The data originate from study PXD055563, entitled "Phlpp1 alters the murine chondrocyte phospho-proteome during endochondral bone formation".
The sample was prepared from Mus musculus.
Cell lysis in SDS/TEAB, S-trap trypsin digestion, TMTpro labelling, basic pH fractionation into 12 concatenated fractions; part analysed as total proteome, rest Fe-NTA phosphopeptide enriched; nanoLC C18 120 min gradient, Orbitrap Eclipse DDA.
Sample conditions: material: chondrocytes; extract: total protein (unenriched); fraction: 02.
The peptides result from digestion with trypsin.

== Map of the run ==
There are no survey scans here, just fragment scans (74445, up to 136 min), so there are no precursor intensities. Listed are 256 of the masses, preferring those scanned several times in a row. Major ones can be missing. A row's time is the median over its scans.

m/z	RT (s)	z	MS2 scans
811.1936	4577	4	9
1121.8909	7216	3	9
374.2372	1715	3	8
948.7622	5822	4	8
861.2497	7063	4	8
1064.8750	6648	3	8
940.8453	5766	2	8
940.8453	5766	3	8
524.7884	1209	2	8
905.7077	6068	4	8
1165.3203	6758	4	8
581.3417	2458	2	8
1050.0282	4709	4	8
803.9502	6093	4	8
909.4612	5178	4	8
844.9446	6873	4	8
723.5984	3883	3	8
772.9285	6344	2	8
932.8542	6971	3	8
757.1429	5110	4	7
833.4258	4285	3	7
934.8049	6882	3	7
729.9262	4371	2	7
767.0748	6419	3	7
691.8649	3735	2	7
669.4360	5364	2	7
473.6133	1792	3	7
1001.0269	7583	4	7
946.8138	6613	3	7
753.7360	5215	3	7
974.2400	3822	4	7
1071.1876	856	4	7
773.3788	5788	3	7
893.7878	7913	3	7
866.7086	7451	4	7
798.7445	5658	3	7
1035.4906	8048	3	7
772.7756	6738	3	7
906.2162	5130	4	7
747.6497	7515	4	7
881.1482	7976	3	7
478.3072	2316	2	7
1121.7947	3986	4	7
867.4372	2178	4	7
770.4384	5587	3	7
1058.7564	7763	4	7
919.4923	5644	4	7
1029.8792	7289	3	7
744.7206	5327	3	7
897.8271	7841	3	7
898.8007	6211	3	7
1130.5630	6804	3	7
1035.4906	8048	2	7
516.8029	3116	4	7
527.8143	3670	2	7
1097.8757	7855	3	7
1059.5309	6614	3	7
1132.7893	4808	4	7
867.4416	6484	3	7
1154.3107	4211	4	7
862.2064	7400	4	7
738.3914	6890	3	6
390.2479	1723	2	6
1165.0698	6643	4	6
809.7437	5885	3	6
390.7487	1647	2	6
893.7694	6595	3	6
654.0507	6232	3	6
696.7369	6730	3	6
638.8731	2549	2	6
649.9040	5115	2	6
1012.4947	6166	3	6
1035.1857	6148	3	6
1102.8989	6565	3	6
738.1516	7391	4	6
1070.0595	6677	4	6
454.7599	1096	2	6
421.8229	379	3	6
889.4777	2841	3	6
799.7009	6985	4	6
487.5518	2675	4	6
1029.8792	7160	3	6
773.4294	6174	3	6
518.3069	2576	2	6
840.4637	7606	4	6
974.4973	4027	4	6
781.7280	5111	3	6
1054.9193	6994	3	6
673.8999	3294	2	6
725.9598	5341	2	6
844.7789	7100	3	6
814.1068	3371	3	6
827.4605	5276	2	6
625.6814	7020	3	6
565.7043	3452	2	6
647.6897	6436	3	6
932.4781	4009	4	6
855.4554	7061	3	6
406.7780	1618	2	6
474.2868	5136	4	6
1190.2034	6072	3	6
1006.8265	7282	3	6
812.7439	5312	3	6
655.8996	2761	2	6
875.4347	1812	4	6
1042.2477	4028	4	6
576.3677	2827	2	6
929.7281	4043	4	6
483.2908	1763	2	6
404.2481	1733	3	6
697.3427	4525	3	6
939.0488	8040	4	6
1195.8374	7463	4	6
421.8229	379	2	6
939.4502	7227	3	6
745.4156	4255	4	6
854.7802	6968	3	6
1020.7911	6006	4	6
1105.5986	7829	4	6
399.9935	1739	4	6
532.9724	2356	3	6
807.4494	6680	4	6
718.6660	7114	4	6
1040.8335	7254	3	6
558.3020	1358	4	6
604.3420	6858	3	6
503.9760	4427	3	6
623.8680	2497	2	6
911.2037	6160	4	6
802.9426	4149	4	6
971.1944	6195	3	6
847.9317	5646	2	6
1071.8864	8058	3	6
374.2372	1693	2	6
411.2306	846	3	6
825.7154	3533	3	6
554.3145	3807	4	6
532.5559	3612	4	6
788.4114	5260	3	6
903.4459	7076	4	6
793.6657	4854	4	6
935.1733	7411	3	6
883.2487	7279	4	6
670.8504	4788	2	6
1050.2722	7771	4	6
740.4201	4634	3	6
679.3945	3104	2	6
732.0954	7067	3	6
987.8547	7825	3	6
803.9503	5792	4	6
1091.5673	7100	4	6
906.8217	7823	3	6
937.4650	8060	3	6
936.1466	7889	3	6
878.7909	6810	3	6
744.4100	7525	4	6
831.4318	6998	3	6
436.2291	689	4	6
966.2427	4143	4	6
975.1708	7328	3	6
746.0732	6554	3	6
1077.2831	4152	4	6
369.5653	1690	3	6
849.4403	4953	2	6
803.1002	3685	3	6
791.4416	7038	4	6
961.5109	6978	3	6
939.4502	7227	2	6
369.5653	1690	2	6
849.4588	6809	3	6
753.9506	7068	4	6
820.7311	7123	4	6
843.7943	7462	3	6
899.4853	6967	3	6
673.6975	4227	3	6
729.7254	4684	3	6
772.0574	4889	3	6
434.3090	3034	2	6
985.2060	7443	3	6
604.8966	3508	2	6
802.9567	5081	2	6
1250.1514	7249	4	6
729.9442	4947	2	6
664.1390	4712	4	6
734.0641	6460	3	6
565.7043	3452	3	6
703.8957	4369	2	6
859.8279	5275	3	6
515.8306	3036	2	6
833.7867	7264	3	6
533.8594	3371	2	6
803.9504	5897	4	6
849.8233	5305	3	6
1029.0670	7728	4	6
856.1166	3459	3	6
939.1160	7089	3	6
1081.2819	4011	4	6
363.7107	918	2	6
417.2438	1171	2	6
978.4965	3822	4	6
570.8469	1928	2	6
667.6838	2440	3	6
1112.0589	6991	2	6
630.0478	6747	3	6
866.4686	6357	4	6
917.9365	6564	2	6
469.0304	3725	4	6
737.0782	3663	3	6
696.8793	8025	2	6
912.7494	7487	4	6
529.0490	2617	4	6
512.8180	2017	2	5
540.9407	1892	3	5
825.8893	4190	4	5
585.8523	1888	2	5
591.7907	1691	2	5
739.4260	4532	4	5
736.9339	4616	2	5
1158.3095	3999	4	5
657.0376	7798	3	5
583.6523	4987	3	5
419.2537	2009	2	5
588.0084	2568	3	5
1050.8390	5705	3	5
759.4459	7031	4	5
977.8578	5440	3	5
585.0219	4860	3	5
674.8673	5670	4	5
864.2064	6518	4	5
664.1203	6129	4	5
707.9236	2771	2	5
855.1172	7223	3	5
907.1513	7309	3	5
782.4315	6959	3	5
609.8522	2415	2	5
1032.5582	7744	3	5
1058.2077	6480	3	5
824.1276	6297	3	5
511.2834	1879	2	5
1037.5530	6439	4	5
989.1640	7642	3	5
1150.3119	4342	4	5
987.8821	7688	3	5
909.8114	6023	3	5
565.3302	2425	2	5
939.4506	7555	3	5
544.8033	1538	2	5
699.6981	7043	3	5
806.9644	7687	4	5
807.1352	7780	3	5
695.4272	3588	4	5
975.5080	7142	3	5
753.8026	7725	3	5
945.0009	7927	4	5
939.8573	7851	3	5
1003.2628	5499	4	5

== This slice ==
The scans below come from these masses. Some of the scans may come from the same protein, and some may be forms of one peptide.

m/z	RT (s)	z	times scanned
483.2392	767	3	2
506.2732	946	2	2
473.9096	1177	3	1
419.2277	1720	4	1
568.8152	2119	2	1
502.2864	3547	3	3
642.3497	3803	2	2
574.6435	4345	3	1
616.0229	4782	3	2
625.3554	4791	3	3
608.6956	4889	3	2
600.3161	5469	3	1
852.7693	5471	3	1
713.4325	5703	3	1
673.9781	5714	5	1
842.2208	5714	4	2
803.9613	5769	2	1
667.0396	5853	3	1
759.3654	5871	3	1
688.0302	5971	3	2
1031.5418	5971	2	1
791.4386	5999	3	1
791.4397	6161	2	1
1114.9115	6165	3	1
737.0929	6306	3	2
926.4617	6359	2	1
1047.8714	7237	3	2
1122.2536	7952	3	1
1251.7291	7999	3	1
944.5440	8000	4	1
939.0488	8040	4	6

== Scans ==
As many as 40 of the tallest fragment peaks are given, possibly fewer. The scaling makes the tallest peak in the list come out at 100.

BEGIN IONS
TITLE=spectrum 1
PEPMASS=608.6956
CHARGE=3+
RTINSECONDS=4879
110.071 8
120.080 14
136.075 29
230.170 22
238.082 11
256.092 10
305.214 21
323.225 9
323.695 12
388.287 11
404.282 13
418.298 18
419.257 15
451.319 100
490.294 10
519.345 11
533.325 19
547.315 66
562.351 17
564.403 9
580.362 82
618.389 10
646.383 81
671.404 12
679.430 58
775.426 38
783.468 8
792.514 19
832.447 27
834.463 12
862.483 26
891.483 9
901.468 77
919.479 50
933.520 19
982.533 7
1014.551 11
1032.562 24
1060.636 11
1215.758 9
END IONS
Fragment matches: whole tag at 305.214; b1 at 419.257; y1 at 451.319; b2 at 490.294; b3 at 547.315; y2-18 at 562.351; y2 at 580.362; a4 at 618.389; b4 at 646.383; y3 at 679.430; b5 at 775.426; y4 at 792.514; b6 at 832.447; a7 at 891.483; b7-18 at 901.468; b7 at 919.479; b8-18 at 1014.551; b8 at 1032.562
Assignment: (tmtpro)-NAGVEGSLIVEK(tmtpro)
ID confidence: 0.99
From: 60 kDa heat shock protein, mitochondrial (Hspd1, P63038)

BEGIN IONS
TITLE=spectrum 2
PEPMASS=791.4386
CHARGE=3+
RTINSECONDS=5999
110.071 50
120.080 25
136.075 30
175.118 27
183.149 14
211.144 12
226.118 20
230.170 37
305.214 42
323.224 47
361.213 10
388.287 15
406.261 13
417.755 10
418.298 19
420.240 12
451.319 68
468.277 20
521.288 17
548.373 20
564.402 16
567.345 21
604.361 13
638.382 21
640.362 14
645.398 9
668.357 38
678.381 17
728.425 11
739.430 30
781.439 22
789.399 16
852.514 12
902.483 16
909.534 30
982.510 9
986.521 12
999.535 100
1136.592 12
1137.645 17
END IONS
Fragment matches: immonium H at 110.071; immonium F at 120.080; immonium Y at 136.075; y1 at 175.118; int. PL-28 at 183.149; int. PL at 211.144; whole tag at 305.214; b1 at 468.277; b2 at 567.345; b3 at 638.382; b10-18^2 at 678.381; b4 at 739.430; y6 at 789.399; b5 at 852.514; y7 at 902.483; b6 at 909.534; y8-17 at 982.510; y8 at 999.535; y9 at 1136.592; b8 at 1137.645
Assignment: (tmtpro)-YVATLGVEVHPLVFH(ox)TNR
ID confidence: 0.70
From: GTP-binding nuclear protein Ran (Ran, P62827), if the peptide is right

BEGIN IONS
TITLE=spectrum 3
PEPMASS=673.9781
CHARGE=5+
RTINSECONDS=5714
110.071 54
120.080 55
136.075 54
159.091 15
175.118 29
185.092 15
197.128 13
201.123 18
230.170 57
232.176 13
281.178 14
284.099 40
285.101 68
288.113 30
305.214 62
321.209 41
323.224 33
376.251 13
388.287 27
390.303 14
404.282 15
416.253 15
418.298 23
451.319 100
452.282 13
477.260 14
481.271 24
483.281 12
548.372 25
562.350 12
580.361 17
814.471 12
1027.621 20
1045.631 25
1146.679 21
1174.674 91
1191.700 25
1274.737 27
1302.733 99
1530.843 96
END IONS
Fragment matches: immonium Y at 136.075; whole tag at 305.214; b4^2 at 416.253; y1 at 451.319; y2-18 at 562.350; y2 at 580.361; b4-17 at 814.471; b6-18 at 1027.621; b6 at 1045.631; a7 at 1146.679; b7 at 1174.674; a8 at 1274.737; b8 at 1302.733; b10 at 1530.843
Assignment: (tmtpro)-RIQEITEQLDITTSEYEK(tmtpro)EK(tmtpro)
ID confidence: 0.90
From: 60 kDa heat shock protein, mitochondrial (Hspd1, P63038)

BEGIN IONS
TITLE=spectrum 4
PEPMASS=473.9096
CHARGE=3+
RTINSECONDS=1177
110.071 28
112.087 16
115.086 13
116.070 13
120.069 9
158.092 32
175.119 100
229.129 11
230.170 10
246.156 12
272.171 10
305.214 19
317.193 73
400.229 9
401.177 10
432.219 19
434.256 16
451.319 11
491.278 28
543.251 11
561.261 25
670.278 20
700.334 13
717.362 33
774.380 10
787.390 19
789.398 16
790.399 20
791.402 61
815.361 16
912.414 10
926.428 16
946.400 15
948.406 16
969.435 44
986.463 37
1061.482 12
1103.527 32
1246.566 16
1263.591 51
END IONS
Fragment matches: immonium R-17 at 112.087; y1-17 at 158.092; y1 at 175.119; y2-17 at 229.129; y2 at 246.156; whole tag at 305.214; y3 at 317.193; int. DRE at 401.177; y4 at 432.219; b1 at 434.256; b2 at 491.278; y5-18 at 543.251; y5 at 561.261; y6-17 at 700.334; y6 at 717.362; y7-17 at 815.361; y8-17 at 912.414; y9-17 at 969.435; y9 at 986.463; b7 at 1103.527
Assignment: (tmtpro)-EGPDREDAAR
ID confidence: 0.99
From: Rho GTPase-activating protein 31 (Arhgap31, A6X8Z5)

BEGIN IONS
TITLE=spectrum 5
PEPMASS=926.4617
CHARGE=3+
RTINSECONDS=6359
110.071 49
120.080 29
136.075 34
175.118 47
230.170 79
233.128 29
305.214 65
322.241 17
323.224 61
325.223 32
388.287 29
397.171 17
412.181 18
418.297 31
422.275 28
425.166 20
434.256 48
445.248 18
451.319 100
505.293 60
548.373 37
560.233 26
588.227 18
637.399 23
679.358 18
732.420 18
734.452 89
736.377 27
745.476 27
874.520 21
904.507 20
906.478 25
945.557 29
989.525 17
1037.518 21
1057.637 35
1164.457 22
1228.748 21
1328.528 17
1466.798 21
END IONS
Fragment matches: no ion series assigned
Assignment: no peptide assigned

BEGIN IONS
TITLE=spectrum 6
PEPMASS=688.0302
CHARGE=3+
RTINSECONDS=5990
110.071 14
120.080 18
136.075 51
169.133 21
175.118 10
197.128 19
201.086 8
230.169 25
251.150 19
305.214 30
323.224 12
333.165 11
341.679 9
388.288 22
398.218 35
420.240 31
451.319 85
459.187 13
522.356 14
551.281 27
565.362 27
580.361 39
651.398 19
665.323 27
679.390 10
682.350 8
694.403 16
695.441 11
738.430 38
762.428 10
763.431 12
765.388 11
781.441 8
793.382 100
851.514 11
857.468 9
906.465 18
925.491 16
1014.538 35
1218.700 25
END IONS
Fragment matches: immonium Y at 136.075; whole tag at 305.214; b1 at 420.240; y1 at 451.319; b2 at 551.281; y2 at 565.362; b3 at 665.323; precursor-17^3 at 682.350; y3 at 694.403; a4 at 765.388; b4 at 793.382; y4 at 857.468; b5 at 906.465
Assignment: (tmtpro)-DMNQILDAYENK(tmtpro)
ID confidence: 0.99
From: Tryptophan--tRNA ligase, cytoplasmic (Wars1, P32921)

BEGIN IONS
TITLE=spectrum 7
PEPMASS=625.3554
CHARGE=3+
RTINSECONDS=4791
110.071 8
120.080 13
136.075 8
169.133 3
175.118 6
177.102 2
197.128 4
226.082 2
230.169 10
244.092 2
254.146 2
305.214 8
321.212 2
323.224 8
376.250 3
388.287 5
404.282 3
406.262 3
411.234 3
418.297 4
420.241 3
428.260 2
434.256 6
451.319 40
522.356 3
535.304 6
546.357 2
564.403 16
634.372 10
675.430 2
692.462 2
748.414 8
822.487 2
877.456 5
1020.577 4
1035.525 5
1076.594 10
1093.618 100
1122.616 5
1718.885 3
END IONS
Fragment matches: immonium F at 120.080; whole tag at 305.214; a1 at 406.262; b1 at 434.256; y1 at 451.319; b2 at 535.304; y2 at 564.403; b3 at 634.372; y3-17 at 675.430; y3 at 692.462; b4 at 748.414; b5 at 877.456; b7 at 1035.525
Assignment: (tmtpro)-ETVNETGFQLK(tmtpro)
ID confidence: 0.99
From: Sorting nexin-4 (Snx4, Q91YJ2)

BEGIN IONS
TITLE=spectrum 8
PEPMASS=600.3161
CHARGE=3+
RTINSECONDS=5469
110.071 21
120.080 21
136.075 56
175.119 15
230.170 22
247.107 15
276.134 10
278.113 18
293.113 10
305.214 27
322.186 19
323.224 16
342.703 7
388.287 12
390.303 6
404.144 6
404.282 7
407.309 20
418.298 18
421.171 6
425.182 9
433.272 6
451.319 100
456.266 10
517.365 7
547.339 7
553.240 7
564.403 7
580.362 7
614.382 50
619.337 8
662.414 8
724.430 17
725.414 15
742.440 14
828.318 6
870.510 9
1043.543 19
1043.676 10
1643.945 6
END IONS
Fragment matches: immonium F at 120.080; immonium Y at 136.075; int. FQ at 276.134; b2 at 278.113; int. YE at 293.113; whole tag at 305.214; int. QYE at 421.171; b3 at 425.182; y1 at 451.319; b4 at 553.240; y2 at 614.382; y3-18 at 724.430; y3-17 at 725.414; y3 at 742.440; b6-17 at 828.318
Assignment: YNFQYELVQYK(tmtpro)
ID confidence: 0.99
From: UDP-glucose:glycoprotein glucosyltransferase 1 (Uggt1, Q6P5E4)

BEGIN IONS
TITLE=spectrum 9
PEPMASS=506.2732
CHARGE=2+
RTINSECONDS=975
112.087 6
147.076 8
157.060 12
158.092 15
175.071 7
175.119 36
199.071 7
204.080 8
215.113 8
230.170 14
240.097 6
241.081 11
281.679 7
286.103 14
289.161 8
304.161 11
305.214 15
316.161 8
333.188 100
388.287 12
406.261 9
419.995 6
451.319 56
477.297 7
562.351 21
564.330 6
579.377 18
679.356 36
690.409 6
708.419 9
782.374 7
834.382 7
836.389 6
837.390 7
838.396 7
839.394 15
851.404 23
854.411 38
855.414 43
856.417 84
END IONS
Fragment matches: immonium R-17 at 112.087; y1-17 at 158.092; y1 at 175.119; y2-17 at 215.113; whole tag at 305.214; y3-17 at 316.161; y3 at 333.188; b1 at 406.261; b2 at 477.297; b3 at 564.330; b4 at 679.356
Assignment: (tmtpro)-TASDTGR
ID confidence: 0.98
From: Family with sequence similarity 8, member A1 (Fam8a1, Q3URQ4)

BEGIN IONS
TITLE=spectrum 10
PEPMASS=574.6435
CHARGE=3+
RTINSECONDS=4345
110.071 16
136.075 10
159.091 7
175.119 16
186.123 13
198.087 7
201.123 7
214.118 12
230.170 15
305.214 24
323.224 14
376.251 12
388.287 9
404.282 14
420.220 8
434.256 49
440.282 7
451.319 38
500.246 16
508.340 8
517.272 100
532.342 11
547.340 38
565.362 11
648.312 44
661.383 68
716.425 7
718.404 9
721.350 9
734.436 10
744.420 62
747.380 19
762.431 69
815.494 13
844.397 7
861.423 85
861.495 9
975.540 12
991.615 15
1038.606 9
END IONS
Fragment matches: y1 at 175.119; int. VN-28 at 186.123; int. TV at 201.123; int. VN at 214.118; whole tag at 305.214; y4 at 420.220; b1 at 434.256; y5-17 at 500.246; y5 at 517.272; b2 at 547.340; y6 at 648.312; b3 at 661.383; a4 at 734.436; b4-18 at 744.420; y7 at 747.380; b4 at 762.431; y8-17 at 844.397; y8 at 861.423; b5 at 861.495; b6 at 975.540
Assignment: (tmtpro)-ELNTVNVMPSASR
ID confidence: 0.99
From: Cullin-7 (Cul7, Q8VE73) (or a close relative)

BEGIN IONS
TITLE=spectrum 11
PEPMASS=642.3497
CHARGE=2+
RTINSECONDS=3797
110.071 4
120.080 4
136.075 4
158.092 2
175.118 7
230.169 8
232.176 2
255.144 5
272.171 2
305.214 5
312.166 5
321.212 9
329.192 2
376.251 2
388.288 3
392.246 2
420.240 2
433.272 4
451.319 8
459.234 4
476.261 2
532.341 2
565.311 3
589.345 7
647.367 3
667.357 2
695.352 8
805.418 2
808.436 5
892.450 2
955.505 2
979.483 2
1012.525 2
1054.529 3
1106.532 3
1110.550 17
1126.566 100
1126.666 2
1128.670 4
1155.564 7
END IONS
Fragment matches: immonium F at 120.080; y1-17 at 158.092; y1 at 175.118; y2-17 at 255.144; y2 at 272.171; whole tag at 305.214; y3-17 at 312.166; y3 at 329.192; b1 at 392.246; y4-17 at 459.234; y4 at 476.261; y5 at 589.345; a4 at 667.357; b4 at 695.352; y7 at 805.418; b5 at 808.436; y8 at 892.450; b6 at 955.505; b7 at 1012.525
Assignment: (tmtpro)-SSSELFGPR
ID confidence: 0.99
From: Cullin-7 (Cul7, Q8VE73)

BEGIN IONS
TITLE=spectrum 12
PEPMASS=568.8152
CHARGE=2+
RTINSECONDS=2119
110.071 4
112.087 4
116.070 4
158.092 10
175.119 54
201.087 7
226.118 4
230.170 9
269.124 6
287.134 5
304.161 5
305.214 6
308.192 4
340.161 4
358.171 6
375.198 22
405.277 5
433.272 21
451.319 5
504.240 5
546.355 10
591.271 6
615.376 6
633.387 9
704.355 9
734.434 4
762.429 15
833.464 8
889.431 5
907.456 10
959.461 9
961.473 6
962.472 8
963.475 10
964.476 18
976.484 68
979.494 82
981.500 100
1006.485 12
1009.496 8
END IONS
Fragment matches: immonium R-17 at 112.087; y1-17 at 158.092; y1 at 175.119; y2-17 at 287.134; y2 at 304.161; whole tag at 305.214; y3-17 at 358.171; y3 at 375.198; a1 at 405.277; b1 at 433.272; y4 at 504.240; b2 at 546.355; y5 at 591.271; b3-18 at 615.376; b3 at 633.387; y6 at 704.355; a4 at 734.434; b4 at 762.429; b5 at 833.464
Assignment: (tmtpro)-QLSEAER
ID confidence: 0.99
From: Cullin-7 (Cul7, Q8VE73) (or a close relative)

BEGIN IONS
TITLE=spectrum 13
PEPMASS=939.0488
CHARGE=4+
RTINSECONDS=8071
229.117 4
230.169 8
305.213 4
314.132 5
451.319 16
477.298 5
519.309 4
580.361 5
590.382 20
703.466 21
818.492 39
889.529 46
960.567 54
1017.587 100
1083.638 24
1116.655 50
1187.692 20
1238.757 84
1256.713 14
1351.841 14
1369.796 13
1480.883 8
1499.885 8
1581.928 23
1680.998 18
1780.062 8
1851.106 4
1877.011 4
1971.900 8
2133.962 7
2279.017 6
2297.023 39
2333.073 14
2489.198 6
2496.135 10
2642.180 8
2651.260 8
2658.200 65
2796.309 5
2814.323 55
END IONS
Fragment matches: int. LD at 229.117; whole tag at 305.213; y1 at 451.319; b2 at 477.298; y2 at 580.361; b3 at 590.382; b4 at 703.466; b5 at 818.492; b6 at 889.529; b7 at 960.567; b8 at 1017.587; b9 at 1116.655; b10 at 1187.692; y5 at 1238.757; b11-18 at 1256.713; y6 at 1351.841; b12-18 at 1369.796; y7 at 1480.883; y8 at 1581.928; y9 at 1680.998; y10 at 1780.062; y11 at 1851.106
Assignment: (tmtpro)-TALLDAAGVASLLTTAEAVVTEIPK(tmtpro)EEK(tmtpro)
ID confidence: 0.99
From: 60 kDa heat shock protein, mitochondrial (Hspd1, P63038)

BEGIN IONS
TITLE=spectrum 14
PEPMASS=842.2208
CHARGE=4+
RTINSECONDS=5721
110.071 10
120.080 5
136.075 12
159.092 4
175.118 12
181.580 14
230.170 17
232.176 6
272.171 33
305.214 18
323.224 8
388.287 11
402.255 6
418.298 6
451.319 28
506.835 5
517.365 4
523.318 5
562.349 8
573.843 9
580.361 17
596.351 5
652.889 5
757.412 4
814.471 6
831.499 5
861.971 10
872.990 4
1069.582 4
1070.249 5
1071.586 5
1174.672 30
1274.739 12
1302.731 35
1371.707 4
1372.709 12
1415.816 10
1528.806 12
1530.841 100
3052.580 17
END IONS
Same neutral mass as scan 3, at another charge and at about the same time. The peaks in common include that scan's b7, b8, b10, y1 and y2.
Fragment matches: immonium Y at 136.075; whole tag at 305.214; y1 at 451.319; y3^2 at 506.835; b6^2 at 523.318; y2-18 at 562.349; y2 at 580.361; y5^2 at 652.889; b10-17^2 at 757.412; b4-17 at 814.471; b4 at 831.499; y9^2 at 861.971; b12^2 at 872.990; b7 at 1174.672; a8 at 1274.739; b8 at 1302.731; b9 at 1415.816; b10 at 1530.841
Assignment: (tmtpro)-RIQEITEQLDITTSEYEK(tmtpro)EK(tmtpro)
ID confidence: 0.99
From: 60 kDa heat shock protein, mitochondrial (Hspd1, P63038)

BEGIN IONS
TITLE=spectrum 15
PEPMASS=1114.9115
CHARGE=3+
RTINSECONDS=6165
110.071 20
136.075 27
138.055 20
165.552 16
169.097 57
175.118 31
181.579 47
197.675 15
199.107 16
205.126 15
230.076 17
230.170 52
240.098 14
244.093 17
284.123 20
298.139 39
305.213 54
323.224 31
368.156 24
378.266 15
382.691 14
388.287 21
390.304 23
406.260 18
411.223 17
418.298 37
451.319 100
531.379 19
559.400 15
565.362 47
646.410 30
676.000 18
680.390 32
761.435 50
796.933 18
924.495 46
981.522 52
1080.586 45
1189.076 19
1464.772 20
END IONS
Fragment matches: no ion series assigned
Assignment: none found
Part of the spectrum fits: (tmtpro)-LIDDYGVEEEPAELPEGTSLTVDNK(tmtpro), charge 3, m/z 1114.58; its peaks: y1 at 451.319; b2 at 531.379; y2 at 565.362; b3 at 646.410; y3 at 680.390; b4 at 761.435; b5 at 924.495; b6 at 981.522; b7 at 1080.586

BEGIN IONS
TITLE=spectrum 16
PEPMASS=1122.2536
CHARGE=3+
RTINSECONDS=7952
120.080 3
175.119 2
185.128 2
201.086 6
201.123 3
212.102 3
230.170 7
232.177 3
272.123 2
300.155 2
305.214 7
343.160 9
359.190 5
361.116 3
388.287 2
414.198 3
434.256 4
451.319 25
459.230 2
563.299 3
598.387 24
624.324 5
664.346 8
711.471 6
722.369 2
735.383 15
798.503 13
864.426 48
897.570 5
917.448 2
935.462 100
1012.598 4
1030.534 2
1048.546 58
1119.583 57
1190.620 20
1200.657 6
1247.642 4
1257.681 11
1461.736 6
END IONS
Fragment matches: immonium F at 120.080; int. AL at 185.128; int. AE at 201.086; int. SL at 201.123; int. AEA at 272.123; int. DIA at 300.155; whole tag at 305.214; int. AGVD at 343.160; int. GGMD at 361.116; b1 at 434.256; y1 at 451.319; b2 at 563.299; y2 at 598.387; b3 at 664.346; y3 at 711.471; b4 at 735.383; y4 at 798.503; b5 at 864.426; y5 at 897.570; b6-18 at 917.448; b6 at 935.462; y6 at 1012.598; b7-18 at 1030.534; b7 at 1048.546; b8 at 1119.583; b9 at 1190.620; y8 at 1200.657; b10 at 1247.642; y9 at 1257.681; b12 at 1461.736
Assignment: (tmtpro)-EETAEALAAGVDIAEFSVGGMDVSLFK(tmtpro)
ID confidence: 0.99
From: UDP-glucose:glycoprotein glucosyltransferase 1 (Uggt1, Q6P5E4)

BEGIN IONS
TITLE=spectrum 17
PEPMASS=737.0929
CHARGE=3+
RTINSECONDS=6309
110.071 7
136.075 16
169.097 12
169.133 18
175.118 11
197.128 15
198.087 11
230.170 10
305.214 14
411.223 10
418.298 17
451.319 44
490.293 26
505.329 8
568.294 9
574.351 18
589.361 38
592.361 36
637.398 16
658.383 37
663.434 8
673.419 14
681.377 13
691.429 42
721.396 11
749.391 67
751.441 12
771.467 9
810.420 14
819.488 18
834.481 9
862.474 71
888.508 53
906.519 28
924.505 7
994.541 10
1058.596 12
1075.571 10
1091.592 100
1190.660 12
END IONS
Fragment matches: immonium H at 110.071; int. PA at 169.097; int. VP-28 at 169.133; y1 at 175.118; int. VP at 197.128; whole tag at 305.214; int. PALE at 411.223; b1 at 418.298; b2 at 505.329; y5 at 568.294; b3-18 at 574.351; b3 at 592.361; a4 at 663.434; b4-18 at 673.419; y6 at 681.377; b4 at 691.429; y7 at 810.420; b5 at 819.488; b6-18 at 888.508; b6 at 906.519; y9 at 994.541; y10 at 1091.592; y11 at 1190.660
Assignment: (tmtpro)-ISSVQSIVPALEIANAHR
ID confidence: 0.99
From: 60 kDa heat shock protein, mitochondrial (Hspd1, P63038)

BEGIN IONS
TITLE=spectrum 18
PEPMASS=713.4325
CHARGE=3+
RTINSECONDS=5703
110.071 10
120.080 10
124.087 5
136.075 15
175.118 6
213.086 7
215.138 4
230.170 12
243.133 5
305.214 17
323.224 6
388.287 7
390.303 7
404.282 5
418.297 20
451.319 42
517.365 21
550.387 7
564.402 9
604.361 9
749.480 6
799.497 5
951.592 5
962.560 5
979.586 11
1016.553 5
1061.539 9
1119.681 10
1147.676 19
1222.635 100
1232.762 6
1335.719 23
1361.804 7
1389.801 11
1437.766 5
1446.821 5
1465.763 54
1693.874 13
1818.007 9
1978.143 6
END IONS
Fragment matches: immonium Y at 136.075; whole tag at 305.214; a1 at 390.303; b1 at 418.297; y1 at 451.319; y2 at 564.402; y4 at 749.480; b4-17 at 799.497; a5 at 951.592; b5-17 at 962.560; b5 at 979.586; a7 at 1119.681; b7 at 1147.676; a9 at 1361.804; b9 at 1389.801; b10 at 1446.821
Assignment: (tmtpro)-LRELYPALEGQLK(tmtpro)
ID confidence: 0.99
From: UDP-glucose:glycoprotein glucosyltransferase 1 (Uggt1, Q6P5E4)

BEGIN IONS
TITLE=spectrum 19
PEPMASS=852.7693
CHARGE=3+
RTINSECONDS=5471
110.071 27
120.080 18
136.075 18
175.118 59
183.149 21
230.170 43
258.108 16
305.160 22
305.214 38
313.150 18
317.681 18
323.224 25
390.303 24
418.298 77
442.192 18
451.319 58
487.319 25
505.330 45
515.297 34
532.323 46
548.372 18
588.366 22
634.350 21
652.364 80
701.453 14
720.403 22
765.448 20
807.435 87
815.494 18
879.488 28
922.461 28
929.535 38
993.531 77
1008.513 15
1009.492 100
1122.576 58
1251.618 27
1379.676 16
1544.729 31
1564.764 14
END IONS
Fragment matches: immonium F at 120.080; y1 at 175.118; int. QE at 258.108; y2-17 at 305.160; whole tag at 305.214; int. PSQ at 313.150; a1 at 390.303; b1 at 418.298; int. PSQE at 442.192; b2-18 at 487.319; b2 at 505.330; y4-17 at 515.297; y4 at 532.323; b3-64 at 588.366; b3-18 at 634.350; b3 at 652.364; b4-64 at 701.453; y6 at 720.403; b4 at 765.448; y7 at 807.435; b5-64 at 815.494; b5 at 879.488; y8 at 922.461; b6-64 at 929.535; b6 at 993.531; y9 at 1009.492; y10 at 1122.576; y11 at 1251.618; y12 at 1379.676
Assignment: (tmtpro)-ISM(ox)INNPSQEISDSSTPIFR
ID confidence: 0.99
From: UDP-glucose:glycoprotein glucosyltransferase 1 (Uggt1, Q6P5E4)

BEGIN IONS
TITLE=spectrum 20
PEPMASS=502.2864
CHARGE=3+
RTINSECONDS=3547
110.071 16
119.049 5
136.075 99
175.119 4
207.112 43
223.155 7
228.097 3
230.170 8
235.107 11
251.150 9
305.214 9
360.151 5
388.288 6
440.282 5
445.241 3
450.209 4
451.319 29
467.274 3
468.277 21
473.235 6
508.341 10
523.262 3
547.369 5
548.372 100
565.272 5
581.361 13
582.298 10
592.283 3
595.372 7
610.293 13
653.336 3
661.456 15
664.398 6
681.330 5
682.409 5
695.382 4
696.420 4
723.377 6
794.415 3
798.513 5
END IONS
Fragment matches: no ion series assigned
Assignment: no reliable match

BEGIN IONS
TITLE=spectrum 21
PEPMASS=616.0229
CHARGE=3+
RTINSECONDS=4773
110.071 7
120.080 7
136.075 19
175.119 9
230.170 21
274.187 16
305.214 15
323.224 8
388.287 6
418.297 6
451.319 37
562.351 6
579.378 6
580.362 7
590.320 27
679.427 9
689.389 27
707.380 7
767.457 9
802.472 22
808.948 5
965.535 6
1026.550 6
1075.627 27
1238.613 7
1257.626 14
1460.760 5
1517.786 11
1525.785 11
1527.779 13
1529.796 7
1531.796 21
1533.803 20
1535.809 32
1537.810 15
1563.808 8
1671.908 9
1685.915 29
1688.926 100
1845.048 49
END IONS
Fragment matches: whole tag at 305.214; y1 at 451.319; y2-18 at 562.351; y2 at 580.362; y3 at 679.427
Assignment: (tmtpro)-NAGVEGSLIVEK(tmtpro) with a sodium ion in place of a proton (+21.982 Da) (unlocalised)
ID confidence: 0.40
From: 60 kDa heat shock protein, mitochondrial (Hspd1, P63038), if the peptide is right

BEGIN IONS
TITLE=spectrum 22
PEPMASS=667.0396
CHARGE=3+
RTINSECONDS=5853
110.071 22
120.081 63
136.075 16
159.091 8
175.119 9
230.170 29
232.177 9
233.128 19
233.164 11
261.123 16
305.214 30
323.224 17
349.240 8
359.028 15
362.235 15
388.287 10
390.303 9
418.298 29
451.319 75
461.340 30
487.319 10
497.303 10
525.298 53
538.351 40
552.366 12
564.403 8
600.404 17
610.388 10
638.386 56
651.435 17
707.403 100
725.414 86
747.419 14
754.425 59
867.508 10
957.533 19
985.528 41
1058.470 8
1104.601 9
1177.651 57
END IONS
Fragment matches: immonium F at 120.081; immonium Y at 136.075; int. PY-28 at 233.128; int. PY at 261.123; whole tag at 305.214; b1 at 362.235; y1 at 451.319; a2 at 497.303; b2 at 525.298; y2 at 538.351; a3 at 610.388; b3 at 638.386; b4-18 at 707.403; b4 at 725.414; y4 at 754.425; y5 at 867.508; a6 at 957.533; b6 at 985.528; y7 at 1177.651
Assignment: (tmtpro)-GYISPYFIN(deam)TSK(tmtpro)
ID confidence: 0.95
From: 60 kDa heat shock protein, mitochondrial (Hspd1, P63038)

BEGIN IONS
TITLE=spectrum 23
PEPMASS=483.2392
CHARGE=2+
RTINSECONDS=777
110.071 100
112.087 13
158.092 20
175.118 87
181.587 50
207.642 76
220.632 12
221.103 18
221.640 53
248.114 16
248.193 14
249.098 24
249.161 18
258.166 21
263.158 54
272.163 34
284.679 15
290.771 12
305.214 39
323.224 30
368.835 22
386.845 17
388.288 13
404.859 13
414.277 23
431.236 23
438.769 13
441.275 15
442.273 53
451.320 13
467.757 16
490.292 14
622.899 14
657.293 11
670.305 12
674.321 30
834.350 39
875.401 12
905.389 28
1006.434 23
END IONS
Fragment matches: no ion series assigned
Assignment: unknown

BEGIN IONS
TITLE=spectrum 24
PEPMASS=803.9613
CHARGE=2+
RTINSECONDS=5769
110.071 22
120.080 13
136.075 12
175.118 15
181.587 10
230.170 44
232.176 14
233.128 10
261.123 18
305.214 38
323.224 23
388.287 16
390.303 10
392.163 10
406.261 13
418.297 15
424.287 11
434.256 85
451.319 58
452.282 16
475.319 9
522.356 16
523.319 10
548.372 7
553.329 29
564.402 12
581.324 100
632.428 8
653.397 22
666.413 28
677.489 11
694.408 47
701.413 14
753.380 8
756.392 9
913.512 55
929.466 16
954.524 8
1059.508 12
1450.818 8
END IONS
Fragment matches: immonium F at 120.080; immonium Y at 136.075; int. PY-28 at 233.128; int. PY at 261.123; whole tag at 305.214; int. PYM at 392.163; a1 at 406.261; b1 at 434.256; y1 at 451.319; y2 at 522.356; a2 at 553.329; b2 at 581.324; y3 at 653.397; a3 at 666.413; b3 at 694.408; y5 at 913.512; b5 at 954.524
Assignment: (tmtpro)-EFIPYMAK(tmtpro)
ID confidence: 0.99
From: UDP-glucose:glycoprotein glucosyltransferase 1 (Uggt1, Q6P5E4)

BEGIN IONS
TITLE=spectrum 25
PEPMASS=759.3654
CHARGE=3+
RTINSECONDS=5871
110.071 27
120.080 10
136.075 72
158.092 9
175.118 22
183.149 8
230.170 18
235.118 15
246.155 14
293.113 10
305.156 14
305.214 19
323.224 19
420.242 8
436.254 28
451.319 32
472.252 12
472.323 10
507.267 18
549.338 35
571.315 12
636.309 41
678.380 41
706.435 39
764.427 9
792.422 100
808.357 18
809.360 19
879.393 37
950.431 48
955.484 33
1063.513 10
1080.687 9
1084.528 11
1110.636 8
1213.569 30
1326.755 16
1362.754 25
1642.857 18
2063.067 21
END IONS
Fragment matches: immonium F at 120.080; immonium Y at 136.075; y1-17 at 158.092; y1 at 175.118; int. YE at 293.113; y2-17 at 305.156; whole tag at 305.214; b1 at 436.254; y4 at 507.267; b2 at 549.338; y5 at 636.309; b3 at 678.380; a4 at 764.427; b4 at 792.422; y7 at 808.357; y8 at 879.393; y9 at 950.431; b5 at 955.484; y10 at 1063.513; b6 at 1084.528; b7 at 1213.569
Assignment: (tmtpro)-MLENYEEIAAGDEGQFR
ID confidence: 0.99
From: Cullin-7 (Cul7, Q8VE73)

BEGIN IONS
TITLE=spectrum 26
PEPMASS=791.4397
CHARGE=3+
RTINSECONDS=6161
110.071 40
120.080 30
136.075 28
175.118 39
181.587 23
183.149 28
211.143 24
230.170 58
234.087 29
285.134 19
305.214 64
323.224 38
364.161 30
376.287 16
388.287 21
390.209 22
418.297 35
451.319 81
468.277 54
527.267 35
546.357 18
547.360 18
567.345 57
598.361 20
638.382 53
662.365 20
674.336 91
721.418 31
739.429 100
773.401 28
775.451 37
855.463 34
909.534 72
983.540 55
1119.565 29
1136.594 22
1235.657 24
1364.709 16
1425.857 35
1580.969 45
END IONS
Fragment matches: immonium H at 110.071; immonium F at 120.080; immonium Y at 136.075; y1 at 175.118; int. PL-28 at 183.149; int. PL at 211.143; int. FH at 285.134; whole tag at 305.214; y3 at 390.209; b1 at 468.277; y4 at 527.267; b2 at 567.345; b3 at 638.382; y5 at 674.336; b4-18 at 721.418; b4 at 739.429; y6 at 773.401; b6 at 909.534; y8 at 983.540; y9-17 at 1119.565; y9 at 1136.594; y10 at 1235.657; y11 at 1364.709
Assignment: (tmtpro)-YVATLGVEVH(ox)PLVFHTNR
ID confidence: 0.90
From: GTP-binding nuclear protein Ran (Ran, P62827)

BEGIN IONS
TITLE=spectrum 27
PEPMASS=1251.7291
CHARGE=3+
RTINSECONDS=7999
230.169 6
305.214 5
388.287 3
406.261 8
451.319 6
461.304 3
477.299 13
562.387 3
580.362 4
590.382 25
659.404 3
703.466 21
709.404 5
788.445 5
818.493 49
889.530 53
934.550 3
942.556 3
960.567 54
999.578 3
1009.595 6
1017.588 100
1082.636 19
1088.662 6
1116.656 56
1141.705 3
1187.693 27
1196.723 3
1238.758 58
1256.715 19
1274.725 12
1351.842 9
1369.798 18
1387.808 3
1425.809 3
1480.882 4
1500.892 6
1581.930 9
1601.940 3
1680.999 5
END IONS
The same neutral mass as scan 13, at another charge. Recurring here: that scan's b10, y1, y2, y5, y6, y7, y8 and y9.
Fragment matches: whole tag at 305.214; b1 at 406.261; y1 at 451.319; b2 at 477.299; a3 at 562.387; y2 at 580.362; b3 at 590.382; int. PK(tmtpro)E at 659.404; b4 at 703.466; y3 at 709.404; int. PK(tmtpro)EE at 788.445; b5 at 818.493; b6 at 889.530; b7-18 at 942.556; b7 at 960.567; b8-18 at 999.578; b8 at 1017.588; a9 at 1088.662; b9 at 1116.656; y4 at 1141.705; b10 at 1187.693; y5 at 1238.758; b11-18 at 1256.715; b11 at 1274.725; y6 at 1351.842; b12-18 at 1369.798; b12 at 1387.808; y7 at 1480.882; b13 at 1500.892; y8 at 1581.930; b14 at 1601.940; y9 at 1680.999
Assignment: (tmtpro)-TALLDAAGVASLLTTAEAVVTEIPK(tmtpro)EEK(tmtpro)
ID confidence: 0.99
From: 60 kDa heat shock protein, mitochondrial (Hspd1, P63038)

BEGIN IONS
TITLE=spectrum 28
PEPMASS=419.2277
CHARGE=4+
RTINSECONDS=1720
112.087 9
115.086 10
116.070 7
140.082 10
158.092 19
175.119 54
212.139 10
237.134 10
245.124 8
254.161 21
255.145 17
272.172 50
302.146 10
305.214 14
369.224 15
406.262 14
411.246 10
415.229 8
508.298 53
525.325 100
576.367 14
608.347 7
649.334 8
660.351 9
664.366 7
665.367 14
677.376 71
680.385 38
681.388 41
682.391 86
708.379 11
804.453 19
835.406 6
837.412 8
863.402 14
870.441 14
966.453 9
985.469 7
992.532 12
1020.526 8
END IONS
Fragment matches: immonium R-17 at 112.087; y1-17 at 158.092; y1 at 175.119; y2-18 at 254.161; y2-17 at 255.145; y2 at 272.172; whole tag at 305.214; y3-17 at 411.246; y4-17 at 508.298; y4 at 525.325; b4 at 804.453; y7 at 870.441; y8 at 985.469; a6 at 992.532; b6 at 1020.526
Assignment: (tmtpro)-IRDDSEEPRPR
ID confidence: 0.99
From: Cullin-7 (Cul7, Q8VE73)

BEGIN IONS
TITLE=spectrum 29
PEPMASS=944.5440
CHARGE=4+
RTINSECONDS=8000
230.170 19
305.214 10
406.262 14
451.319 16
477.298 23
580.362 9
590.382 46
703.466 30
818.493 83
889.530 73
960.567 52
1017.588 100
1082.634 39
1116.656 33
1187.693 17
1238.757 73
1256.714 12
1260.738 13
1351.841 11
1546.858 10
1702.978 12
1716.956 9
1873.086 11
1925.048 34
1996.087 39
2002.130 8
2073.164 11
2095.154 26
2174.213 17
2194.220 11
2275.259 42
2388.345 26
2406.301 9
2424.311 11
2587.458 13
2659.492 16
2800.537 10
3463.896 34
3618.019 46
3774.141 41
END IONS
Against scan 13, the neutral mass is about 21.98 Da heavier. The peaks in common include that scan's b7, b8, b9, b10, y1, y2, y5 and y6.
Fragment matches: whole tag at 305.214; b1 at 406.262; y1 at 451.319; b2 at 477.298; y2 at 580.362; b3 at 590.382; b4 at 703.466; b5 at 818.493; b6 at 889.530; b7 at 960.567; b8 at 1017.588; b9 at 1116.656; b10 at 1187.693; y5 at 1238.757; b11-18 at 1256.714; y6 at 1351.841; b15 at 1702.978; b17 at 1925.048; b18 at 1996.087; y12 at 2002.130; y13 at 2073.164; b19 at 2095.154; y14 at 2174.213; b20 at 2194.220; y15 at 2275.259; y16 at 2388.345; b22-18 at 2406.301; b22 at 2424.311; y19 at 2659.492
Assignment: (tmtpro)-TALLDAAGVASLLTTAEAVVTEIPK(tmtpro)EEK(tmtpro) with a sodium ion in place of a proton (+21.982 Da) (unlocalised)
ID confidence: 0.90
From: 60 kDa heat shock protein, mitochondrial (Hspd1, P63038)

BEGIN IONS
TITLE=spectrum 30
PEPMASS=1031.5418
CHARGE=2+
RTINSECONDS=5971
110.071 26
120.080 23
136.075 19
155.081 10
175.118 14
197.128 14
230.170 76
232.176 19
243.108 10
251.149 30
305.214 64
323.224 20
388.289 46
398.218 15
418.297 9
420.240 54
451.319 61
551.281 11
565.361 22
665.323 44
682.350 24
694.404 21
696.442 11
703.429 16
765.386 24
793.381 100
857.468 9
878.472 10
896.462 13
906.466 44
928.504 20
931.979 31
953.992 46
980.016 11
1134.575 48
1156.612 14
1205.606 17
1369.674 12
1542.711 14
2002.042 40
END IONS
The same neutral mass as scan 6, in a different charge state and at about the same time. Recurring here: scan 6's b2, b3, b4, b5, y1, y2, y3 and y4.
Fragment matches: immonium Y at 136.075; int. NQ at 243.108; whole tag at 305.214; b1 at 420.240; y1 at 451.319; b2 at 551.281; y2 at 565.361; b3 at 665.323; y3 at 694.404; a4 at 765.386; b4 at 793.381; y4 at 857.468; a5 at 878.472; b5 at 906.466; y5 at 928.504; b7 at 1134.575; y7 at 1156.612; b8 at 1205.606
Assignment: (tmtpro)-DMNQILDAYENK(tmtpro)
ID confidence: 0.99
From: Tryptophan--tRNA ligase, cytoplasmic (Wars1, P32921)

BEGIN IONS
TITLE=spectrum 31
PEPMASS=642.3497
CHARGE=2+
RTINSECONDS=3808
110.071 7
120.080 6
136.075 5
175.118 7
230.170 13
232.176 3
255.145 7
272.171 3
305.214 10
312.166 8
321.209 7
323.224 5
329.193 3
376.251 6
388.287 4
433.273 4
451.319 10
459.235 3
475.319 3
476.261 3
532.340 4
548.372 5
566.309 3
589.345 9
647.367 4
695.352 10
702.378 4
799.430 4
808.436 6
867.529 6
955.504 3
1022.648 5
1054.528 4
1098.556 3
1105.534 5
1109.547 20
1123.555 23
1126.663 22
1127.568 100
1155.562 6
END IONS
Same precursor as scan 11 and at about the same time. Shared peaks include scan 11's b4, b5, b6, y1, y2, y3, y4 and y5.
Fragment matches: immonium F at 120.080; y1 at 175.118; y2-17 at 255.145; y2 at 272.171; whole tag at 305.214; y3-17 at 312.166; y3 at 329.193; y4-17 at 459.235; y4 at 476.261; b3 at 566.309; y5 at 589.345; b4 at 695.352; b5 at 808.436; b6 at 955.504
Assignment: (tmtpro)-SSSELFGPR
ID confidence: 0.99
From: Cullin-7 (Cul7, Q8VE73)

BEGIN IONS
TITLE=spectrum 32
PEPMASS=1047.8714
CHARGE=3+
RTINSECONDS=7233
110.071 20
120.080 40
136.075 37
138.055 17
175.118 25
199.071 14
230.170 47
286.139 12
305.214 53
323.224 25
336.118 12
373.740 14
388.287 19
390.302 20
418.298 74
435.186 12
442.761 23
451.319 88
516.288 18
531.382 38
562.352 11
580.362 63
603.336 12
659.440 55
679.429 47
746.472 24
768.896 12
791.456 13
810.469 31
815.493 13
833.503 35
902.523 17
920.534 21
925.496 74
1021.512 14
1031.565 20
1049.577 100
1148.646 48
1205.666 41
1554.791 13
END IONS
Fragment matches: immonium F at 120.080; immonium Y at 136.075; int. EVG at 286.139; whole tag at 305.214; int. GYD at 336.118; a1 at 390.302; b1 at 418.298; int. VGYD at 435.186; y1 at 451.319; b2 at 531.382; y2-18 at 562.352; y2 at 580.362; b3 at 659.440; y3 at 679.429; b4 at 746.472; y4 at 810.469; b5-18 at 815.493; b5 at 833.503; b6-18 at 902.523; b6 at 920.534; y5 at 925.496; b7-18 at 1031.565; b7 at 1049.577; b8 at 1148.646; b9 at 1205.666; b12 at 1554.791
Assignment: (tmtpro)-ILQSSSEVGYDAMLGDFVN(deam)MVEK(tmtpro)
ID confidence: 0.99
From: 60 kDa heat shock protein, mitochondrial (Hspd1, P63038)

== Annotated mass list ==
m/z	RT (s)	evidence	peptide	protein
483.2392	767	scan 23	unassigned	-
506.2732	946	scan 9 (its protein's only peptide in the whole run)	(tmtpro)-TASDTGR	Fam8a1 (rests on one peptide)
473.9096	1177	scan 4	(tmtpro)-EGPDREDAAR	Arhgap31
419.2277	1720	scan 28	(tmtpro)-IRDDSEEPRPR	Cul7
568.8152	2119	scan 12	(tmtpro)-QLSEAER	Cul7 (or a close relative)
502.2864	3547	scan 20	unassigned	-
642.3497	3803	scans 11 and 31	(tmtpro)-SSSELFGPR	Cul7
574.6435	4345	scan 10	(tmtpro)-ELNTVNVMPSASR	Cul7 (or a close relative)
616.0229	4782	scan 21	(tmtpro)-NAGVEGSLIVEK(tmtpro) with a sodium ion in place of a proton (+21.982 Da); the site is not settled (only a guess)	Hspd1, if the peptide is right
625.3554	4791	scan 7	(tmtpro)-ETVNETGFQLK(tmtpro)	Snx4
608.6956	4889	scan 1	(tmtpro)-NAGVEGSLIVEK(tmtpro)	Hspd1
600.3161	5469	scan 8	YNFQYELVQYK(tmtpro)	Uggt1
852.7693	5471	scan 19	(tmtpro)-ISM(ox)INNPSQEISDSSTPIFR	Uggt1
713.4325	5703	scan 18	(tmtpro)-LRELYPALEGQLK(tmtpro)	Uggt1
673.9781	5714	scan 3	(tmtpro)-RIQEITEQLDITTSEYEK(tmtpro)EK(tmtpro)	Hspd1
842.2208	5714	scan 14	(tmtpro)-RIQEITEQLDITTSEYEK(tmtpro)EK(tmtpro)	Hspd1
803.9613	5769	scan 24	(tmtpro)-EFIPYMAK(tmtpro)	Uggt1
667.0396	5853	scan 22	(tmtpro)-GYISPYFIN(deam)TSK(tmtpro)	Hspd1
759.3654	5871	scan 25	(tmtpro)-MLENYEEIAAGDEGQFR	Cul7
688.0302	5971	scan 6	(tmtpro)-DMNQILDAYENK(tmtpro)	Wars1
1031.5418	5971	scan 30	(tmtpro)-DMNQILDAYENK(tmtpro)	Wars1
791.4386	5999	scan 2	(tmtpro)-YVATLGVEVHPLVFH(ox)TNR (uncertain)	Ran, if the peptide is right
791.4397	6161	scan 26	(tmtpro)-YVATLGVEVH(ox)PLVFHTNR	Ran
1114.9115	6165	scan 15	unassigned	-
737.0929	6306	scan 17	(tmtpro)-ISSVQSIVPALEIANAHR	Hspd1
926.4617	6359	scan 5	unassigned	-
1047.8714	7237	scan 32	(tmtpro)-ILQSSSEVGYDAMLGDFVN(deam)MVEK(tmtpro)	Hspd1
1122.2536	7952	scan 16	(tmtpro)-EETAEALAAGVDIAEFSVGGMDVSLFK(tmtpro)	Uggt1
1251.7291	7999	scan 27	(tmtpro)-TALLDAAGVASLLTTAEAVVTEIPK(tmtpro)EEK(tmtpro)	Hspd1
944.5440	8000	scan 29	(tmtpro)-TALLDAAGVASLLTTAEAVVTEIPK(tmtpro)EEK(tmtpro) with a sodium ion in place of a proton (+21.982 Da) (unlocalised)	Hspd1
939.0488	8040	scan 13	(tmtpro)-TALLDAAGVASLLTTAEAVVTEIPK(tmtpro)EEK(tmtpro)	Hspd1

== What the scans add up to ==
- Scans 1, 3, 13, 14, 17, 22, 27, 29 and 32: 6 peptides of 60 kDa heat shock protein, mitochondrial (Hspd1, P63038). These scans cover residues 222-233, 251-268, 370-389, 482-516 and 527-554 of its 573 residues. Scan 21 may belong here too.
- Scans 8, 16, 18, 19 and 24: 5 peptides of UDP-glucose:glycoprotein glucosyltransferase 1 (Uggt1, Q6P5E4). These scans cover residues 290-302, 793-812, 836-862, 1301-1308 and 1310-1320 of its 1551 residues.
- Scans 10, 11, 12, 25, 28 and 31: 5 peptides of Cullin-7 (Cul7, Q8VE73). These scans cover residues 374-390, 492-498, 898-910, 1161-1169 and 1518-1528 of its 1689 residues. 2 of the peptides could also come from a close relative.